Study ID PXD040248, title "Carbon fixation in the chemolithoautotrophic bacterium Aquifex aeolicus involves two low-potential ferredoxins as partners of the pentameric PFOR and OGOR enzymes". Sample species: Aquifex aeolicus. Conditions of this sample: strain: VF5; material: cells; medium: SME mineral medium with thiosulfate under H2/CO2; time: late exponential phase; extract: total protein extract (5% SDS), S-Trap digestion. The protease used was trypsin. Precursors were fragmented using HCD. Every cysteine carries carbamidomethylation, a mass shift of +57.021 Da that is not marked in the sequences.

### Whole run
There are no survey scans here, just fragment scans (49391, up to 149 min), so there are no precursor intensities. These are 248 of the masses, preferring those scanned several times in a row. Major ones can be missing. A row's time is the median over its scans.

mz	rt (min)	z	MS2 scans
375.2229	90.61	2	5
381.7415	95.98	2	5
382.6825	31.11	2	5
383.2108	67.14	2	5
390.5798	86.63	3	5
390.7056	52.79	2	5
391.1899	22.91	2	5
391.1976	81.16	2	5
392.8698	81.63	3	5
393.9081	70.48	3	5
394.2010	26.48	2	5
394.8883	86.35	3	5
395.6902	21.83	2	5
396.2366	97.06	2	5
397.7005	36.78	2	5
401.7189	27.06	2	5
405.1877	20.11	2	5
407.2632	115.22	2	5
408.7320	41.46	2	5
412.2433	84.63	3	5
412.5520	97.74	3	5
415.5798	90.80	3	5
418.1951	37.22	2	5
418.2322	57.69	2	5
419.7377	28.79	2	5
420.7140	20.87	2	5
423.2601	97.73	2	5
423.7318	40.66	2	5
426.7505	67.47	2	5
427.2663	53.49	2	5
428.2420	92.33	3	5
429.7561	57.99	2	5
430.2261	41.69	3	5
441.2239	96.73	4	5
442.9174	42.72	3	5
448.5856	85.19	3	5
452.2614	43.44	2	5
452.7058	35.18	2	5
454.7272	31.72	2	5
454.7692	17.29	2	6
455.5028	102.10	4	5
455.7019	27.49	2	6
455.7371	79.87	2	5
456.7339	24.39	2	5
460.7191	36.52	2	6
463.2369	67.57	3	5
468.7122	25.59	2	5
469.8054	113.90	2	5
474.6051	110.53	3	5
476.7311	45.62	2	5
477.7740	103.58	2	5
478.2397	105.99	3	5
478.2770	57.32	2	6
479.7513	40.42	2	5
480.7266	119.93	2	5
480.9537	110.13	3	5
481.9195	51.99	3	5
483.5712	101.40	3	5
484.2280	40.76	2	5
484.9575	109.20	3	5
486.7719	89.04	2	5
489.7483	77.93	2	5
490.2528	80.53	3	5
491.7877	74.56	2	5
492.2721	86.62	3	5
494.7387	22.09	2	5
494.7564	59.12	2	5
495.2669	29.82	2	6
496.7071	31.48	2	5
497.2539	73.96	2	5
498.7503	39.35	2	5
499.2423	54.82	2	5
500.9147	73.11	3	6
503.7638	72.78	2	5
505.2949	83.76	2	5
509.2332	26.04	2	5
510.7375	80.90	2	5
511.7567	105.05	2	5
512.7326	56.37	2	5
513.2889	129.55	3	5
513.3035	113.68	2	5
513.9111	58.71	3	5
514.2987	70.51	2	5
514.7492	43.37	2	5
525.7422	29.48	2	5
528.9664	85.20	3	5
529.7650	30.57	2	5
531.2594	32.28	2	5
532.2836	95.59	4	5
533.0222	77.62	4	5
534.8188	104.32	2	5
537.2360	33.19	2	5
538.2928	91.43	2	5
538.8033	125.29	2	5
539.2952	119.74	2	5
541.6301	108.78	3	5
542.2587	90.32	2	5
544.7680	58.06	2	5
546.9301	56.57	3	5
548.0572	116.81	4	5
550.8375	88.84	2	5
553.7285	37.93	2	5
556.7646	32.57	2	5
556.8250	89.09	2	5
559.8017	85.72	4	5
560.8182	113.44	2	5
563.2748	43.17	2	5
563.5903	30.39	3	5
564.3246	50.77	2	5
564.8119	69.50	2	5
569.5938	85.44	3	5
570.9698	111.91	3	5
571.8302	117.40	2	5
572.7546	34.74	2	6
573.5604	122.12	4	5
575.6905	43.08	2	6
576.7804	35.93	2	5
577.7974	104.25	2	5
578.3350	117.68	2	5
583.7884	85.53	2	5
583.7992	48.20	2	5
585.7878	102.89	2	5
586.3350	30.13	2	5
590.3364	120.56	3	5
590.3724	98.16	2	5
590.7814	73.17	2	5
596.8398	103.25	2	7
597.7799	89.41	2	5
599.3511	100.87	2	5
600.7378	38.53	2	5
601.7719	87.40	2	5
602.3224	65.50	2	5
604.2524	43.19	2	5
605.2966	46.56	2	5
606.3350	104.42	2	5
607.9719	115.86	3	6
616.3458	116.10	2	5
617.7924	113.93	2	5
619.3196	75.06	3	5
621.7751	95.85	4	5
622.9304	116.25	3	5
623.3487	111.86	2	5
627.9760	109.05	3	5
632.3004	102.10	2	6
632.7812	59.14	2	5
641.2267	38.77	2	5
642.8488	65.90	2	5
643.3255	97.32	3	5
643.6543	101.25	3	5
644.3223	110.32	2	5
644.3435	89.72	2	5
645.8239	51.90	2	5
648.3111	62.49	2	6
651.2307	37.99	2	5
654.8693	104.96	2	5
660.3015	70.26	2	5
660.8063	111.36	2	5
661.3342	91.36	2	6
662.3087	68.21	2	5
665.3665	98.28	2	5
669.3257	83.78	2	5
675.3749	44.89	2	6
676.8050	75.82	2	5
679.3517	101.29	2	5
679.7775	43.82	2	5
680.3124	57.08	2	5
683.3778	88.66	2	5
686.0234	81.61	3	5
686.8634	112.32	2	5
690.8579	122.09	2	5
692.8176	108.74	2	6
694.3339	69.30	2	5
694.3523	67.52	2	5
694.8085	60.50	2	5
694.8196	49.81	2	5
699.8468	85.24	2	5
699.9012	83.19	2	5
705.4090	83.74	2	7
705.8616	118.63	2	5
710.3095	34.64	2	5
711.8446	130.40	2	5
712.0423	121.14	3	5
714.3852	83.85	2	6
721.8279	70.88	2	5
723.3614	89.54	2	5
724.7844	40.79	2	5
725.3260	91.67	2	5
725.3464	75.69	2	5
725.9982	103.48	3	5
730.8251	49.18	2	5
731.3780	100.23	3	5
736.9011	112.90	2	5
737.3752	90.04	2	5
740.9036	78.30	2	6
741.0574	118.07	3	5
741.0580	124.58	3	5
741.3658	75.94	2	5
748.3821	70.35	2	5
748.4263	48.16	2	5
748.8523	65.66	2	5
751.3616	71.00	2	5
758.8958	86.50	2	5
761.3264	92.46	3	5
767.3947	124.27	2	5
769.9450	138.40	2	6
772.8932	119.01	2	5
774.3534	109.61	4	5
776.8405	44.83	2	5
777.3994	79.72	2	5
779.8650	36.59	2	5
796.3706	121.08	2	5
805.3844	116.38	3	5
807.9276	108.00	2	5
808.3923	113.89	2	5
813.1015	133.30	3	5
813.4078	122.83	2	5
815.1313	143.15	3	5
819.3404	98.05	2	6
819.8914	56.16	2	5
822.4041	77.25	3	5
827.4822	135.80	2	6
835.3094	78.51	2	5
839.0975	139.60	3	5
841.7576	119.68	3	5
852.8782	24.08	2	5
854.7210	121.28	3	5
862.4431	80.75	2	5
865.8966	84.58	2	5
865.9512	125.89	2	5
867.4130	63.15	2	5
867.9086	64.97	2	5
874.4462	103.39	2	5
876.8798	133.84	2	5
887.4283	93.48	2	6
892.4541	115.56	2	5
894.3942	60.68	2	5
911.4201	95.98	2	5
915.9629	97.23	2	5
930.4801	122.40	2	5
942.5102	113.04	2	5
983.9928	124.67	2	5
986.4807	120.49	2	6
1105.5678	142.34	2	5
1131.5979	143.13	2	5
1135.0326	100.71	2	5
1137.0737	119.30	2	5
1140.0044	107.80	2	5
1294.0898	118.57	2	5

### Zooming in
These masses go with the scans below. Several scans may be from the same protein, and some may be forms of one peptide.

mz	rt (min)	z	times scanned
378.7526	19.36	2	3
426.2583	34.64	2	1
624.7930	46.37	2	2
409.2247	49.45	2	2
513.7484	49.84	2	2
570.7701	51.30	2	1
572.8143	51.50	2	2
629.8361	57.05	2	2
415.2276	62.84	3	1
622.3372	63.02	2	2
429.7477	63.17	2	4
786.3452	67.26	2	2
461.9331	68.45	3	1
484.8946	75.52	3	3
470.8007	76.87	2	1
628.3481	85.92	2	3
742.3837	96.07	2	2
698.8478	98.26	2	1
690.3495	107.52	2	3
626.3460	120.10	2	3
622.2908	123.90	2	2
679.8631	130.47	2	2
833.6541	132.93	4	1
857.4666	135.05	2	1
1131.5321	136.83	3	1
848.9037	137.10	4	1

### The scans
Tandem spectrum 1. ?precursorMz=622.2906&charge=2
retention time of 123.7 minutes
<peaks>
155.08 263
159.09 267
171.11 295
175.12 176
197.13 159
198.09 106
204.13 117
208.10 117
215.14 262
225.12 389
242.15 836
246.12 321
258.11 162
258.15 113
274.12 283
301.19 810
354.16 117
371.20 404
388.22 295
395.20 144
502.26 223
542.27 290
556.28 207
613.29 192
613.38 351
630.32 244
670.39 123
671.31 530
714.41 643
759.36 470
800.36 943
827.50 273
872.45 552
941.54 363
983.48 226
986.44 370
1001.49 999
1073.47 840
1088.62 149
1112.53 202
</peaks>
Matched peaks: 175.12 y1, 395.20 y3, 542.27 y4, 671.31 y5, 800.36 y6, 986.44 y7, 1073.47 y8, 171.11 b2, 258.15 b3, 159.09 immonium W
Candidates:
- GISWEEFGYR - 99%
From: tRNA-splicing ligase RtcB (rtcB, O66450)

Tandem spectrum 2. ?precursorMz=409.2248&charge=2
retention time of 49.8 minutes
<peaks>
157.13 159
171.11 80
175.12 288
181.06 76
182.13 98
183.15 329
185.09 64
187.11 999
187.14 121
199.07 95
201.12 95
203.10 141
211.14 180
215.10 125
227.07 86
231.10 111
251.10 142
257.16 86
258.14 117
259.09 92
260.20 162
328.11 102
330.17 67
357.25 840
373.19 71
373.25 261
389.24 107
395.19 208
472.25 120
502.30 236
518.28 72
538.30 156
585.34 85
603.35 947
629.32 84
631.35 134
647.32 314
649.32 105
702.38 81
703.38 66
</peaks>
Matched peaks: 175.12 y1, 373.25 y3, 502.30 y4, 603.35 y5, 215.10 b2, 257.16 y2-NH3, 585.34 y5-H2O, 187.11 a2, 330.17 int. VTE
Candidates:
- DVTEVVR - 95%
From: tRNA-splicing ligase RtcB (rtcB, O66450)

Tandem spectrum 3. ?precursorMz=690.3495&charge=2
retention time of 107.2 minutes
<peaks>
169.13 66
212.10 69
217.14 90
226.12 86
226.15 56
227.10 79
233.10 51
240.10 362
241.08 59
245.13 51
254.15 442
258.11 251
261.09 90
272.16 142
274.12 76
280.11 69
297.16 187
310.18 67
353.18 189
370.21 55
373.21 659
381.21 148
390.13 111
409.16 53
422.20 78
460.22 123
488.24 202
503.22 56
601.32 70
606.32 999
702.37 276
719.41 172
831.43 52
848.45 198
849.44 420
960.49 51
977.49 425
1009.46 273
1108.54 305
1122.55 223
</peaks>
Matched peaks: 310.18 y2, 381.21 y3, 606.32 y5, 719.41 y6, 848.45 y7, 977.49 y8, 1108.54 y9, 272.16 b3, 831.43 y7-NH3, 254.15 b3-H2O, 217.14 int. IM-CO, 226.12 int. PQ, 233.10 int. ME-CO, 245.13 int. IM, 261.09 int. ME, 297.16 int. PQA, 390.13 int. MEE, 460.22 int. PQAY, 503.22 int. IMEE
Candidates:
- GTIMEEIPQAYK - 99%
From: tRNA-splicing ligase RtcB (rtcB, O66450)
Likely also present: EQLCFTIDPEK [z=2] - 258.11 b2, 373.21 y3, 488.24 y4, 601.32 y5, 702.37 y6, 1009.46 y8, 1122.55 y9

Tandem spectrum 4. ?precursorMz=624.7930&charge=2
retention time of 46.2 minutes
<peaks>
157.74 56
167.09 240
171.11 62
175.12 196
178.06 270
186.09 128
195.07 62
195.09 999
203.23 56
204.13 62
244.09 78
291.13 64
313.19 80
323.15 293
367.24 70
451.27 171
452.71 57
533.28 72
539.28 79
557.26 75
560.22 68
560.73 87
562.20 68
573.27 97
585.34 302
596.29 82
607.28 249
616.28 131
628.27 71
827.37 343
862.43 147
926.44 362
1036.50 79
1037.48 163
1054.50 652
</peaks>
Matched peaks: 175.12 y1, 451.27 y3, 827.37 y6, 926.44 y7, 1054.50 y8, 596.29 y9^2+, 195.09 b2, 323.15 b3, 1036.50 y8-H2O, 1037.48 y8-NH3, 167.09 a2, 616.28 p-NH3^2+
Candidates:
- GHQVCTDYLR - 99%
From: tRNA-splicing ligase RtcB (rtcB, O66450)

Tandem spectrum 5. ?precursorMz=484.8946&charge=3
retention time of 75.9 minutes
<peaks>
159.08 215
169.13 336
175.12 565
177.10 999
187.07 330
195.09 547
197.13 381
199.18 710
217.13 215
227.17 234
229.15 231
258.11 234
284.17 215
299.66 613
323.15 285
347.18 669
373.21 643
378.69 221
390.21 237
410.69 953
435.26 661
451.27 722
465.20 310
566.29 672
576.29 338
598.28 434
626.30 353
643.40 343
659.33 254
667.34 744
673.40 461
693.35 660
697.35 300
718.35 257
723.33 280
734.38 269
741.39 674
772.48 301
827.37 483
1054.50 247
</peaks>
Against scan 4, the neutral mass is about 204.09 Da heavier. Recurring here: that scan's y1, y3, y6 and y8.
Matched peaks: 175.12 y1, 451.27 y3, 566.29 y4, 667.34 y5, 827.37 y6, 1054.50 y8, 626.30 b6, 177.10 a2, 323.15 int. GHQ
Candidates:
- GFGHQVCTDYLR - 99%
From: tRNA-splicing ligase RtcB (rtcB, O66450)

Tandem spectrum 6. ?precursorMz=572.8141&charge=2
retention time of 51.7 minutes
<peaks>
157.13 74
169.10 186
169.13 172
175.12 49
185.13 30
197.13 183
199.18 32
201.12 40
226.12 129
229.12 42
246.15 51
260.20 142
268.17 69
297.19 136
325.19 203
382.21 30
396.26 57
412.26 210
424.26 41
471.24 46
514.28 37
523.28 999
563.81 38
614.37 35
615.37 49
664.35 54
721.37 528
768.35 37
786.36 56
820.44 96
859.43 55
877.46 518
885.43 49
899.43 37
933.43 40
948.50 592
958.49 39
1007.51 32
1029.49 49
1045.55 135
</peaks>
Matched peaks: 260.20 y2, 664.35 y6, 721.37 y7, 820.44 y8, 877.46 y9, 948.50 y10, 1045.55 y11, 523.28 y11^2+, 197.13 b2, 268.17 b3, 325.19 b4, 424.26 b5, 885.43 b10, 514.28 y11-H2O^2+, 169.13 a2, 297.19 a4, 396.26 a5, 563.81 p-H2O^2+, 169.10 int. PA, 226.12 int. PAG, 382.21 int. PAGVG
Candidates:
- VPAGVGSTSEIK - 99%
From: tRNA-splicing ligase RtcB (rtcB, O66450)

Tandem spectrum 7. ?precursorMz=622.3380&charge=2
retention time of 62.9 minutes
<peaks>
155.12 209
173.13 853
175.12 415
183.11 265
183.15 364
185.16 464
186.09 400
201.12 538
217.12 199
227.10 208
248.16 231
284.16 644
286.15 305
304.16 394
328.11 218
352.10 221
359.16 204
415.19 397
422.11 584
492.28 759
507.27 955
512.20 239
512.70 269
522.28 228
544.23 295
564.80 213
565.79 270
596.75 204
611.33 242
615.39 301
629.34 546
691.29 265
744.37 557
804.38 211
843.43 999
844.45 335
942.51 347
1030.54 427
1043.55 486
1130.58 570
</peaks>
Matched peaks: 248.16 y2, 492.28 y4, 629.34 y5, 744.37 y6, 843.43 y7, 942.51 y8, 1043.55 y9, 522.28 y9^2+, 1130.58 y10, 565.79 y10^2+, 201.12 b2, 611.33 y5-H2O, 183.11 b2-H2O, 284.16 b3-H2O, 173.13 a2
Candidates:
- ISTVVDHPFTK - 99%
From: TolQ-like protein (tolQ, O67795)

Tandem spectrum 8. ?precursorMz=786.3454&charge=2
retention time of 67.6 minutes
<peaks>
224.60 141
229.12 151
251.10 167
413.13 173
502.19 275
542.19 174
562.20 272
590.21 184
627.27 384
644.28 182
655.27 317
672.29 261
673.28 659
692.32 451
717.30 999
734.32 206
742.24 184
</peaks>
Matched peaks: none made
Candidates: no peptide assigned

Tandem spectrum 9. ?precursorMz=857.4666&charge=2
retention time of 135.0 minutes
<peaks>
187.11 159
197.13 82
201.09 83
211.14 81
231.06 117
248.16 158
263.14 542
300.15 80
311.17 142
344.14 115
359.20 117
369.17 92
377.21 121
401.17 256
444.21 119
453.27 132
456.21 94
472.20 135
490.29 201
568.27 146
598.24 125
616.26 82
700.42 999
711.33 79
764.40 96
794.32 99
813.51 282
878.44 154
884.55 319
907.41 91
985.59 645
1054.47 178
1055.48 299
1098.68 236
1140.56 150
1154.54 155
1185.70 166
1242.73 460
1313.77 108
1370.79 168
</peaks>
Matched peaks: none made
Candidates: not identified

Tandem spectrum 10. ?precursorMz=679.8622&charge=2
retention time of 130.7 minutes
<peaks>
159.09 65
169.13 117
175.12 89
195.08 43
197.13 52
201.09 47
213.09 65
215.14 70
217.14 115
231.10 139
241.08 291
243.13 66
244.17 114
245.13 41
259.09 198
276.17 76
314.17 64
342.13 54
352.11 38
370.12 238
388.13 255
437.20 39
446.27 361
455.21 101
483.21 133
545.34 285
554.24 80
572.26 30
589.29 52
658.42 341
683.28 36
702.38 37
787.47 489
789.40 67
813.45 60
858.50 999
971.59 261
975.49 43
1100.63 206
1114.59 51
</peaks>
Matched peaks: 244.17 y2, 1114.59 y10, 245.13 b2, 217.14 a2
Candidates:
- LMEEELSALVPK - 60%
- something else - 40%
From: TolQ-like protein (tolQ, O67795), if the peptide is right

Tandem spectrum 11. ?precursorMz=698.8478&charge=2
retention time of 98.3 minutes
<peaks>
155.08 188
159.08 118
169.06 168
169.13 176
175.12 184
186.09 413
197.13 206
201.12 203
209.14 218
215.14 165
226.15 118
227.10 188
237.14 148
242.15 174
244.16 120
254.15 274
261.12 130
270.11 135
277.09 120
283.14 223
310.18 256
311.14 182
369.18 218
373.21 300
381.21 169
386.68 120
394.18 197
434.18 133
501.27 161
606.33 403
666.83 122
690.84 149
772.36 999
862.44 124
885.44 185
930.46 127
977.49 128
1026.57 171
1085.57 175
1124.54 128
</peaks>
Matched peaks: 310.18 y2, 381.21 y3, 606.33 y5, 977.49 y8, 1124.54 y9, 159.08 b2, 254.15 b3-H2O, 772.36 b7-H2O, 244.16 a3
Candidates:
- GTIM[Oxidation]EEIPQAYK picked at isotope +1 - 99%
From: tRNA-splicing ligase RtcB (rtcB, O66450)

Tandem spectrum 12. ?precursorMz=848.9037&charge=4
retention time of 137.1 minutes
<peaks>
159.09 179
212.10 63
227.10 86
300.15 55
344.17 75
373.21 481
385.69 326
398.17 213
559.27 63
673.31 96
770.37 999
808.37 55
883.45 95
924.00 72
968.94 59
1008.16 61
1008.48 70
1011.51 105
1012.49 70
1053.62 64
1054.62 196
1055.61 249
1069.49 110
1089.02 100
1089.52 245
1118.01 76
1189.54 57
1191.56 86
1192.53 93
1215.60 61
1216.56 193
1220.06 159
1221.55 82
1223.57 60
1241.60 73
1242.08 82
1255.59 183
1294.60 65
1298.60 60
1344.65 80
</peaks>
Matched peaks: 373.21 y3, 559.27 y5, 673.31 y6, 770.37 y7, 385.69 y7^2+, 883.45 y8, 1011.51 y10, 1215.60 y12, 1344.65 y13, 1089.02 y20^2+, 808.37 b8, 1069.49 b11, 1216.56 b12, 1089.52 b20^2+, 1118.01 b21^2+, 1191.56 b22^2+, 1220.06 b23^2+, 1255.59 b24^2+, 212.10 int. PN, 227.10 int. PE, 300.15 int. AVE, 398.17 int. PNAD, 159.09 immonium W
Candidates:
- GAGWAVEHGFGFPEDLQHIEGFGALPNADPEK - 90%
From: tRNA-splicing ligase RtcB (rtcB, O66450)

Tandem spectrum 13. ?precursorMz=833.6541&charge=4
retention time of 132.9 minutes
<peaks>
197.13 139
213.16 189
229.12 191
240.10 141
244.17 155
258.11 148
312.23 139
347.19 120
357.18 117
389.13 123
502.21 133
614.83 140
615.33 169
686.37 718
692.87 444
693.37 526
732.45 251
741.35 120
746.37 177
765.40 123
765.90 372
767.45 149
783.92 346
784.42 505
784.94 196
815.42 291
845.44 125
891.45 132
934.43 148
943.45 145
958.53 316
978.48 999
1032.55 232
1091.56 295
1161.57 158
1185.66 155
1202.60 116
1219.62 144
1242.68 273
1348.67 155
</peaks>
Matched peaks: 347.19 y3, 686.37 y6, 815.42 y7, 978.48 y8, 1091.56 y9, 1219.62 y10, 1348.67 y11, 891.45 y24^3+, 389.13 b4, 502.21 b5, 1202.60 y10-NH3, 741.35 b8-H2O, 934.43 b19-NH3^2+, 357.18 int. EVQ
Candidates:
- GSDELGTVGSGNHFVEVQAVEQIYEPEIAEK - 90%
From: tRNA-splicing ligase RtcB (rtcB, O66450)
Likely also present: VLVLGGGIGGTEAAIALR [z=2] - 213.16 b2, 312.23 b3, 958.53 y10, 1185.66 y13, 1242.68 y14

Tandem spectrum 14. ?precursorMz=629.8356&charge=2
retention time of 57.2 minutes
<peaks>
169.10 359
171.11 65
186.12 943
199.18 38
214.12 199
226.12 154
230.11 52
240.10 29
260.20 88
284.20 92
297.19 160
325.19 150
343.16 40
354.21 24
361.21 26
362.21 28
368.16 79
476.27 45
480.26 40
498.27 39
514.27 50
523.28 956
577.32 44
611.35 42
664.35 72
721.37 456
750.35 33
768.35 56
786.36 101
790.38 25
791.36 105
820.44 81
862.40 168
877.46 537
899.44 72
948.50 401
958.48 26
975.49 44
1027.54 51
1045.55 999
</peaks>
Compared with scan 6, the neutral mass is about 114.04 Da heavier. Recurring here: that scan's y2, y6, y7, y8, y9, y10, y11 and y11^2+.
Matched peaks: 260.20 y2, 476.27 y4, 577.32 y5, 664.35 y6, 721.37 y7, 820.44 y8, 877.46 y9, 948.50 y10, 1045.55 y11, 523.28 y11^2+, 214.12 b2, 1027.54 y11-H2O, 514.27 y11-H2O^2+, 186.12 a2, 169.10 int. PA, 226.12 int. PAG, 325.19 int. VPAG
Candidates:
- NVPAGVGSTSEIK - 99%
From: tRNA-splicing ligase RtcB (rtcB, O66450)

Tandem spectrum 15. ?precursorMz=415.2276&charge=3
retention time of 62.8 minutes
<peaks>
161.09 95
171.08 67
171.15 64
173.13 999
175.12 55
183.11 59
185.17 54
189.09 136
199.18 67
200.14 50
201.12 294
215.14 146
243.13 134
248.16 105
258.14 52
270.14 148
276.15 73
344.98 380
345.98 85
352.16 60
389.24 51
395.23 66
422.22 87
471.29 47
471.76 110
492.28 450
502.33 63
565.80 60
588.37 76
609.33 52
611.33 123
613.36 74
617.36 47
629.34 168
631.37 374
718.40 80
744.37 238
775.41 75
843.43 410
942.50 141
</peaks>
Same neutral mass as scan 7, in a different charge state and at about the same time. The peaks in common include scan 7's b2, y2, y4, y5, y6, y7, y8 and y10^2+.
Matched peaks: 248.16 y2, 395.23 y3, 492.28 y4, 629.34 y5, 744.37 y6, 843.43 y7, 422.22 y7^2+, 942.50 y8, 471.76 y8^2+, 565.80 y10^2+, 201.12 b2, 611.33 y5-H2O, 183.11 b2-H2O, 173.13 a2, 161.09 int. ST-CO, 171.08 int. ST-H2O, 189.09 int. ST, 352.16 int. VDH
Candidates:
- ISTVVDHPFTK - 99%
From: TolQ-like protein (tolQ, O67795)

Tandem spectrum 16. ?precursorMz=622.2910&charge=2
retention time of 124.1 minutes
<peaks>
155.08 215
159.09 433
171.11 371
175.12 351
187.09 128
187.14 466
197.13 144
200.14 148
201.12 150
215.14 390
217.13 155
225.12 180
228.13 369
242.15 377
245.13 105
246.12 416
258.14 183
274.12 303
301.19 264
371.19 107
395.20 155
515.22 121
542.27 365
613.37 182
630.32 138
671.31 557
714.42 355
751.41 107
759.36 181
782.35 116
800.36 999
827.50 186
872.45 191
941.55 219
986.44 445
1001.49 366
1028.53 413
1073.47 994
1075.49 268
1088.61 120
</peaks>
The same precursor as scan 1 and at about the same time. Recurring here: scan 1's b3, y1, y3, y4, y5, y6, y7 and y8.
Matched peaks: 175.12 y1, 395.20 y3, 542.27 y4, 671.31 y5, 800.36 y6, 986.44 y7, 1073.47 y8, 171.11 b2, 258.14 b3, 782.35 y6-H2O, 201.12 int. IS, 246.12 int. SW-CO, 274.12 int. SW, 159.09 immonium W
Candidates:
- GISWEEFGYR - 99%
From: tRNA-splicing ligase RtcB (rtcB, O66450)

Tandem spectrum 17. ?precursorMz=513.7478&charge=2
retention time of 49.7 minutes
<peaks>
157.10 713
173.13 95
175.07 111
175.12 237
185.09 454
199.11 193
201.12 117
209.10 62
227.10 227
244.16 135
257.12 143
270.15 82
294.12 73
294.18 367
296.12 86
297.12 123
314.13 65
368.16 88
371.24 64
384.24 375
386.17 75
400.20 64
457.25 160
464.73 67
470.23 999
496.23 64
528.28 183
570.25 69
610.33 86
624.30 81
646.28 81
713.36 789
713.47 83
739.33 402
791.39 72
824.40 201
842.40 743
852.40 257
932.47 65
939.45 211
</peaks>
Matched peaks: 294.18 y2, 457.25 y3, 528.28 y4, 713.36 y6, 842.40 y7, 939.45 y8, 470.23 y8^2+, 185.09 b2, 314.13 b3, 570.25 b6, 824.40 y7-H2O, 296.12 b3-H2O, 157.10 a2, 199.11 int. PE-CO, 227.10 int. PE, 257.12 int. GQA, 386.17 int. EGQA, 646.28 int. PEGQAY
Candidates:
- SPEGQAYFK - 99%
From: tRNA-splicing ligase RtcB (rtcB, O66450)

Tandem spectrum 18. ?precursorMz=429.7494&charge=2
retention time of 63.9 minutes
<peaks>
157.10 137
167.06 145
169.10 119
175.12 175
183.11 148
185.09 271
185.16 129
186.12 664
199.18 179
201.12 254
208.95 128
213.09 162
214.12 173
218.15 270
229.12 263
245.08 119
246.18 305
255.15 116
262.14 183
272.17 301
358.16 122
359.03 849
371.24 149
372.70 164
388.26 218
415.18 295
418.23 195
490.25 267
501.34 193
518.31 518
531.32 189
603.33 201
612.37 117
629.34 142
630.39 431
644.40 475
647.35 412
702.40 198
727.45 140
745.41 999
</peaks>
Matched peaks: 218.15 y2, 388.26 y4, 501.34 y5, 630.39 y6, 745.41 y7, 229.12 b2, 358.16 b3, 612.37 y6-H2O, 201.12 a2, 415.18 int. DELG
Candidates:
- IDELGIAK - 99%
From: tRNA-splicing ligase RtcB (rtcB, O66450)

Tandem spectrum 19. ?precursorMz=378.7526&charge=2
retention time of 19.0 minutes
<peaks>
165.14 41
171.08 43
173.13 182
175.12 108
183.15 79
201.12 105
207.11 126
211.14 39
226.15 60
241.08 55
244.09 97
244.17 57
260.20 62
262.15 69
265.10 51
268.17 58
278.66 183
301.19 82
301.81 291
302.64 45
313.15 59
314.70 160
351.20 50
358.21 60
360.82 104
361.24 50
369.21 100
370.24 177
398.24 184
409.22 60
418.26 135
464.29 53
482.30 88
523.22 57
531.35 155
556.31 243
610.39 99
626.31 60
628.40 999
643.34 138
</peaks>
Matched peaks: 260.20 y2, 361.24 y3, 418.26 y4, 531.35 y5, 628.40 y6, 314.70 y6^2+, 226.15 b2, 610.39 b6, 201.12 y4-NH3^2+, 370.24 p-NH3^2+, 183.15 int. PL-CO, 211.14 int. PL, 268.17 int. PLG, 369.21 int. PLGT, 482.30 int. PLGTL
Candidates:
- KPLGTLK - 99%
From: tRNA-splicing ligase RtcB (rtcB, O66450)

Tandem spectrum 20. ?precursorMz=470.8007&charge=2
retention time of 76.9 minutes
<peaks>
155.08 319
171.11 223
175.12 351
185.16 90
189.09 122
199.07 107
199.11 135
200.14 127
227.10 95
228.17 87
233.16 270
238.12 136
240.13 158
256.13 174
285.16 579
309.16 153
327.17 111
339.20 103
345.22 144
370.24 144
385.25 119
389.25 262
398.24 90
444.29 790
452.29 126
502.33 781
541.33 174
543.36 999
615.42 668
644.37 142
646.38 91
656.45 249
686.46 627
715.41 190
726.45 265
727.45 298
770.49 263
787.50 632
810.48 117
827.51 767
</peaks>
Matched peaks: 175.12 y1, 345.22 y3, 444.29 y4, 543.36 y5, 656.45 y6, 770.49 y7, 827.51 y8, 171.11 b2, 285.16 b3, 398.24 b4, 810.48 y8-NH3, 370.24 a4
Candidates:
- IGNLVVVAR - 99%
From: tRNA-splicing ligase RtcB (rtcB, O66450)

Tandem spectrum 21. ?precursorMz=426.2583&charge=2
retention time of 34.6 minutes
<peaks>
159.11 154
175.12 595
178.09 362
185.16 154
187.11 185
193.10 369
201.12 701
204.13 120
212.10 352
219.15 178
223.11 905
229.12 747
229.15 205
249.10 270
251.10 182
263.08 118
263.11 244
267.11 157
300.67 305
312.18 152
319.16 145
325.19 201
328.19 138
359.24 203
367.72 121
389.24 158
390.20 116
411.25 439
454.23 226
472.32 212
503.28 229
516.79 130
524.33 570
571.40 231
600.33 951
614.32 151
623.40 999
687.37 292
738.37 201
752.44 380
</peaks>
Matched peaks: 175.12 y1, 312.18 y2, 411.25 y3, 524.33 y4, 623.40 y5, 752.44 y6, 229.12 b2, 328.19 b3, 367.72 y6-H2O^2+, 201.12 a2
Candidates:
- VEVIVHR - 99%
From: tRNA-splicing ligase RtcB (rtcB, O66450)

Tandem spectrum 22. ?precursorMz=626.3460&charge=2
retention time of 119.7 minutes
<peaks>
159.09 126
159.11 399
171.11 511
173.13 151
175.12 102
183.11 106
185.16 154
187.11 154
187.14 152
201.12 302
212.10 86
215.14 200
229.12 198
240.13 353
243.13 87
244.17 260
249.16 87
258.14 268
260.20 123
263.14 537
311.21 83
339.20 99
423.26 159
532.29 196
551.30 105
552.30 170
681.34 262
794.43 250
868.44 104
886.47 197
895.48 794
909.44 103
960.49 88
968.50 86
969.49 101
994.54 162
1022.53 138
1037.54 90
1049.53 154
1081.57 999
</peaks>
Matched peaks: 260.20 y2, 423.26 y3, 552.30 y4, 681.34 y5, 794.43 y6, 895.48 y7, 994.54 y8, 1081.57 y9, 171.11 b2, 258.14 b3, 532.29 y9-H2O^2+, 240.13 b3-H2O, 339.20 b4-H2O, 159.11 int. VS-CO, 173.13 int. VT-CO, 183.11 int. VT-H2O, 187.11 int. VS, 187.14 int. TL-CO, 201.12 int. VT, 215.14 int. TL, 243.13 int. LE
Candidates:
- AVSVTLEEYLK - 99%
From: TolQ-like protein (tolQ, O67795)

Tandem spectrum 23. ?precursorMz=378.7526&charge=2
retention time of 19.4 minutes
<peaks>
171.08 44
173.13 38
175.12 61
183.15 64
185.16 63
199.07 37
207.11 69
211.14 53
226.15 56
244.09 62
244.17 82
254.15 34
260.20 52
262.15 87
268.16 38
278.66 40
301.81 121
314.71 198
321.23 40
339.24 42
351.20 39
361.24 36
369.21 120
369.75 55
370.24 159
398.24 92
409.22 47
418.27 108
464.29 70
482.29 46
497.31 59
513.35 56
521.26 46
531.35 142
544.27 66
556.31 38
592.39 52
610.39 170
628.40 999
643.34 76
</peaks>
Same precursor as scan 19 and at about the same time. Recurring here: scan 19's b2, b6, y2, y3, y4, y5, y6 and y6^2+.
Matched peaks: 260.20 y2, 361.24 y3, 418.27 y4, 531.35 y5, 628.40 y6, 314.71 y6^2+, 226.15 b2, 339.24 b3, 497.31 b5, 610.39 b6, 321.23 b3-H2O, 592.39 b6-H2O, 369.75 p-H2O^2+, 370.24 p-NH3^2+, 183.15 int. PL-CO, 211.14 int. PL, 268.16 int. PLG, 369.21 int. PLGT, 482.29 int. PLGTL
Candidates:
- KPLGTLK - 99%
From: tRNA-splicing ligase RtcB (rtcB, O66450)

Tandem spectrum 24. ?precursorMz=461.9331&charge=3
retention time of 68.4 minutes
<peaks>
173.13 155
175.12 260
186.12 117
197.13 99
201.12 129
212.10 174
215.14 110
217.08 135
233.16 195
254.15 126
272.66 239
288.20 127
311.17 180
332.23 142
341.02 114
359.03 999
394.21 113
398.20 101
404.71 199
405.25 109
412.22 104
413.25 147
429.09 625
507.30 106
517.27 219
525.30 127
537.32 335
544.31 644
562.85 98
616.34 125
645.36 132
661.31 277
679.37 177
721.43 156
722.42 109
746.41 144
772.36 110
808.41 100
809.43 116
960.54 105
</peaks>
Matched peaks: 332.23 y3, 544.31 y5, 272.66 y5^2+, 645.36 y6, 746.41 y7, 960.54 y9, 525.30 b5, 507.30 b5-H2O, 721.43 b7-H2O, 722.42 b7-NH3, 311.17 int. PNV, 398.20 int. PDGK
Candidates:
- IPNVTLTTPDGKK - 99%
From: Thiol disulfide interchange protein (tlpA, O66542)

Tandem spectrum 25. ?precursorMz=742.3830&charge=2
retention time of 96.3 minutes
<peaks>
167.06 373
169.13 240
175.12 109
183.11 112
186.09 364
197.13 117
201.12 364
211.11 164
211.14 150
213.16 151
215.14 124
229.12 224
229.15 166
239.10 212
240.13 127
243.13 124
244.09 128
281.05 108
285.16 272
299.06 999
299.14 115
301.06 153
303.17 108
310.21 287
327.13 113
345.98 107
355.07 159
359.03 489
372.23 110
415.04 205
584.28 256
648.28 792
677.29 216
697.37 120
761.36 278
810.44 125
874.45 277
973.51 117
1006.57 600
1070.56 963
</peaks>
Matched peaks: 175.12 y1, 648.28 y6, 761.36 y7, 874.45 y8, 973.51 y9, 1070.56 y10, 229.12 b2, 584.28 y6-CH4SO, 810.44 y8-CH4SO, 1006.57 y10-CH4SO, 211.11 b2-H2O, 201.12 a2, 285.16 int. VGQ, 310.21 int. PVI
Candidates:
- EVGQPVIIPGDM[Oxidation]GR - 98%
From: tRNA-splicing ligase RtcB (rtcB, O66450)

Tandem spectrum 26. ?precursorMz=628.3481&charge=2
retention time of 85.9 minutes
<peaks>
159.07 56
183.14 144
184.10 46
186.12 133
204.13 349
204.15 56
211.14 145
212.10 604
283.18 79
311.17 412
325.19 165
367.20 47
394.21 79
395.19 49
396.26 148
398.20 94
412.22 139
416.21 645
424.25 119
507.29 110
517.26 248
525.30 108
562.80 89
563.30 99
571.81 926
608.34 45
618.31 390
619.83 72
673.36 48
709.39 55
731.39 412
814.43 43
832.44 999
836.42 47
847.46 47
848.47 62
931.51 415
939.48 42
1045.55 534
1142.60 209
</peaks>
Against scan 24, the neutral mass is about 128.10 Da lighter. Shared peaks include that scan's b5. Shifted by that mass: that scan's y5 to 416.21 (y4 here), y6 to 517.26 (y5 here), y7 to 618.31 (y6 here), y9 to 832.44 (y8 here).
Matched peaks: 416.21 y4, 517.26 y5, 618.31 y6, 731.39 y7, 832.44 y8, 931.51 y9, 1045.55 y10, 1142.60 y11, 571.81 y11^2+, 325.19 b3, 424.25 b4, 525.30 b5, 398.20 y4-H2O, 814.43 y8-H2O, 562.80 y11-H2O^2+, 563.30 y11-NH3^2+, 507.29 b5-H2O, 396.26 a4, 619.83 p-NH3^2+, 311.17 int. PNV, 412.22 int. PNVT
Candidates:
- IPNVTLTTPDGK - 99%
From: Thiol disulfide interchange protein (tlpA, O66542)

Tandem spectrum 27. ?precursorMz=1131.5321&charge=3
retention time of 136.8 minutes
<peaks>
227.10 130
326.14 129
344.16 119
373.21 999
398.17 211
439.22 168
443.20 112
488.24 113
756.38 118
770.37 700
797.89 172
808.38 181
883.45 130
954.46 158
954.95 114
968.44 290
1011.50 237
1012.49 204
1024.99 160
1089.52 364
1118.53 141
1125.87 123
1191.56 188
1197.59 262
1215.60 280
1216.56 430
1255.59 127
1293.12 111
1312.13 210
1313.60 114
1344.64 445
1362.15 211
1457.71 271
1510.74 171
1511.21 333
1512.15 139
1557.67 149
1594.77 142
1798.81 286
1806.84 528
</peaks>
Same neutral mass as scan 12, in a different charge state and at about the same time. The peaks in common include scan 12's b22^2+, b24^2+, y3, y7, y8, y10, y12 and y13.
Matched peaks: 373.21 y3, 488.24 y4, 770.37 y7, 883.45 y8, 1011.50 y10, 1215.60 y12, 1344.64 y13, 1457.71 y14, 1594.77 y15, 797.89 y15^2+, 1293.12 y24^2+, 1511.21 y28^2+, 443.20 b5, 808.38 b8, 1216.56 b12, 1313.60 b13, 1557.67 b15, 1798.81 b17, 968.44 b18^2+, 1024.99 b19^2+, 1089.52 b20^2+, 1191.56 b22^2+, 1255.59 b24^2+, 1312.13 b25^2+, 1197.59 y12-H2O, 1125.87 p-NH3^3+, 227.10 int. PE, 398.17 int. PNAD
Candidates:
- GAGWAVEHGFGFPEDLQHIEGFGALPNADPEK - 90%
From: tRNA-splicing ligase RtcB (rtcB, O66450)

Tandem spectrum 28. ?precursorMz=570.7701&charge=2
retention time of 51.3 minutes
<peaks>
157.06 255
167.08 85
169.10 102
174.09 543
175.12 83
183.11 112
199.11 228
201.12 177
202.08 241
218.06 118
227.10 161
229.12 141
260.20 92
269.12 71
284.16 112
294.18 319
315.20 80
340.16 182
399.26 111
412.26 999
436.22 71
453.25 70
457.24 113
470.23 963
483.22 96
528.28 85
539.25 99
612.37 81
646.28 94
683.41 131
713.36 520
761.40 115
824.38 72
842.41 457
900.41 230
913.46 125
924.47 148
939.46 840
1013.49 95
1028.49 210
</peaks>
Relative to scan 17, this peptide measures about 114.04 Da heavier. Recurring here: that scan's y2, y3, y4, y6, y7, y8 and y8^2+.
Matched peaks: 294.18 y2, 457.24 y3, 528.28 y4, 713.36 y6, 842.41 y7, 939.46 y8, 470.23 y8^2+, 202.08 b2, 174.09 a2, 199.11 int. PE-CO, 227.10 int. PE, 483.22 int. PEGQA, 646.28 int. PEGQAY
Candidates:
- NSPEGQAYFK - 99%
From: tRNA-splicing ligase RtcB (rtcB, O66450)

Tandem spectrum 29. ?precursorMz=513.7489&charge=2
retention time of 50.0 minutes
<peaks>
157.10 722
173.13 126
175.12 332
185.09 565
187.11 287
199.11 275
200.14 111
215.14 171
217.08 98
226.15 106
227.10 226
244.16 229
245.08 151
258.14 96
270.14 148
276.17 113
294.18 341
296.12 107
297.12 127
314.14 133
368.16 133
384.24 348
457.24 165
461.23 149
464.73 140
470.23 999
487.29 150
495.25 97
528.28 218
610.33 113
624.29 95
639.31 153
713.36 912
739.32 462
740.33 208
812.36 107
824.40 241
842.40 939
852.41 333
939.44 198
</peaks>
Same precursor as scan 17 and at about the same time. Recurring here: scan 17's b2, b3, y2, y3, y4, y6, y7 and y8^2+.
Matched peaks: 294.18 y2, 457.24 y3, 528.28 y4, 713.36 y6, 842.40 y7, 470.23 y8^2+, 185.09 b2, 314.14 b3, 276.17 y2-H2O, 639.31 y5-NH3, 824.40 y7-H2O, 461.23 y8-H2O^2+, 296.12 b3-H2O, 157.10 a2, 199.11 int. PE-CO, 227.10 int. PE
Candidates:
- SPEGQAYFK - 99%
From: tRNA-splicing ligase RtcB (rtcB, O66450)

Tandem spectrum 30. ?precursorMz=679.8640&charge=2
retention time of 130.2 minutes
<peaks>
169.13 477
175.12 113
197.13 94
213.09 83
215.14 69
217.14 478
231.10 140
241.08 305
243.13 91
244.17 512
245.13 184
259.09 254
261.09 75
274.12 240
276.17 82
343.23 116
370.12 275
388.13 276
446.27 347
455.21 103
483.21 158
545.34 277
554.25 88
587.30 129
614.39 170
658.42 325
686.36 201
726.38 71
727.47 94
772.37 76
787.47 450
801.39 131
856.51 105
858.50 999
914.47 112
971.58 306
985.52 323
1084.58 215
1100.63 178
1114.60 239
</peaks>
Matched peaks: 244.17 y2, 343.23 y3, 614.39 y6, 727.47 y7, 856.51 y8, 1114.60 y10, 245.13 b2, 217.14 a2, 370.12 int. EEE-H2O, 388.13 int. EEE
Candidates:
- LMEEELSALVPK - 99%
From: TolQ-like protein (tolQ, O67795)

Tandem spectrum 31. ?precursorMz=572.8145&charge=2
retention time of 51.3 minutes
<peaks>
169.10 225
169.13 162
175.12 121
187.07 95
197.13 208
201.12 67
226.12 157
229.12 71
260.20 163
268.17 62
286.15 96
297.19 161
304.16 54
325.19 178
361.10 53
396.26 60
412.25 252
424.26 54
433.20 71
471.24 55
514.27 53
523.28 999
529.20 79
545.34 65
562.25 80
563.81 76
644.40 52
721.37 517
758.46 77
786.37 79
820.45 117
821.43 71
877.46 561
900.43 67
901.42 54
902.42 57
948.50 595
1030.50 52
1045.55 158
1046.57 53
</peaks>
The same precursor as scan 6 and at about the same time. Recurring here: that scan's b5, y2, y7, y8, y9, y10, y11 and y11^2+.
Matched peaks: 260.20 y2, 721.37 y7, 820.45 y8, 877.46 y9, 948.50 y10, 1045.55 y11, 523.28 y11^2+, 197.13 b2, 268.17 b3, 325.19 b4, 424.26 b5, 514.27 y11-H2O^2+, 169.13 a2, 297.19 a4, 396.26 a5, 563.81 p-H2O^2+, 169.10 int. PA, 226.12 int. PAG
Candidates:
- VPAGVGSTSEIK - 99%
From: tRNA-splicing ligase RtcB (rtcB, O66450)

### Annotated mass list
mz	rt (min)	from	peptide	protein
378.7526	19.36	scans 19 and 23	KPLGTLK	rtcB
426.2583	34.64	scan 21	VEVIVHR	rtcB
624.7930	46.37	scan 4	GHQVCTDYLR	rtcB
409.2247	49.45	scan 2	DVTEVVR	rtcB
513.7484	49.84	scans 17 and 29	SPEGQAYFK	rtcB
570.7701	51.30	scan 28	NSPEGQAYFK	rtcB
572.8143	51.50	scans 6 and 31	VPAGVGSTSEIK	rtcB
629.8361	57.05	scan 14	NVPAGVGSTSEIK	rtcB
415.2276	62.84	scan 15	ISTVVDHPFTK	tolQ
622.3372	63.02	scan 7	ISTVVDHPFTK	tolQ
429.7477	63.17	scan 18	IDELGIAK	rtcB
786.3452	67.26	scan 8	unassigned	-
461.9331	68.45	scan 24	IPNVTLTTPDGKK	tlpA
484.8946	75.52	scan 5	GFGHQVCTDYLR	rtcB
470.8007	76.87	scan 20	IGNLVVVAR	rtcB
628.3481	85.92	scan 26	IPNVTLTTPDGK	tlpA
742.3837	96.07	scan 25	EVGQPVIIPGDM[Oxidation]GR	rtcB
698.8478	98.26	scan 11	GTIM[Oxidation]EEIPQAYK picked at isotope +1	rtcB
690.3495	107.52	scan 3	GTIMEEIPQAYK	rtcB
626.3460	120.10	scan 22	AVSVTLEEYLK	tolQ
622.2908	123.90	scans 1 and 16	GISWEEFGYR	rtcB
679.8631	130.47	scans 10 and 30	LMEEELSALVPK	tolQ
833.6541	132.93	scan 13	GSDELGTVGSGNHFVEVQAVEQIYEPEIAEK	rtcB
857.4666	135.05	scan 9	unassigned	-
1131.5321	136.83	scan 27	GAGWAVEHGFGFPEDLQHIEGFGALPNADPEK	rtcB
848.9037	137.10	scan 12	GAGWAVEHGFGFPEDLQHIEGFGALPNADPEK	rtcB

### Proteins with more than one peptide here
- Scans 1, 2, 3, 4, 5, 6, 11, 12, 13, 14, 16, 17, 18, 19, 20, 21, 23, 25, 27, 28, 29 and 31: 16 peptides of tRNA-splicing ligase RtcB (rtcB, O66450). These scans cover residues 128-140, 153-184, 193-223, 241-252, 276-285, 314-323, 345-351, 371-384, 429-437, 440-458, 460-467 and 473-479 of its 480 residues.
- Scans 7, 15, 22 and 30: 3 peptides of TolQ-like protein (tolQ, O67795). These scans cover residues 64-85 and 96-107 of its 204 residues. Scan 10 may belong here too.
- Scans 24 and 26: 2 peptides of Thiol disulfide interchange protein (tlpA, O66542). These scans cover residues 40-52 of its 146 residues.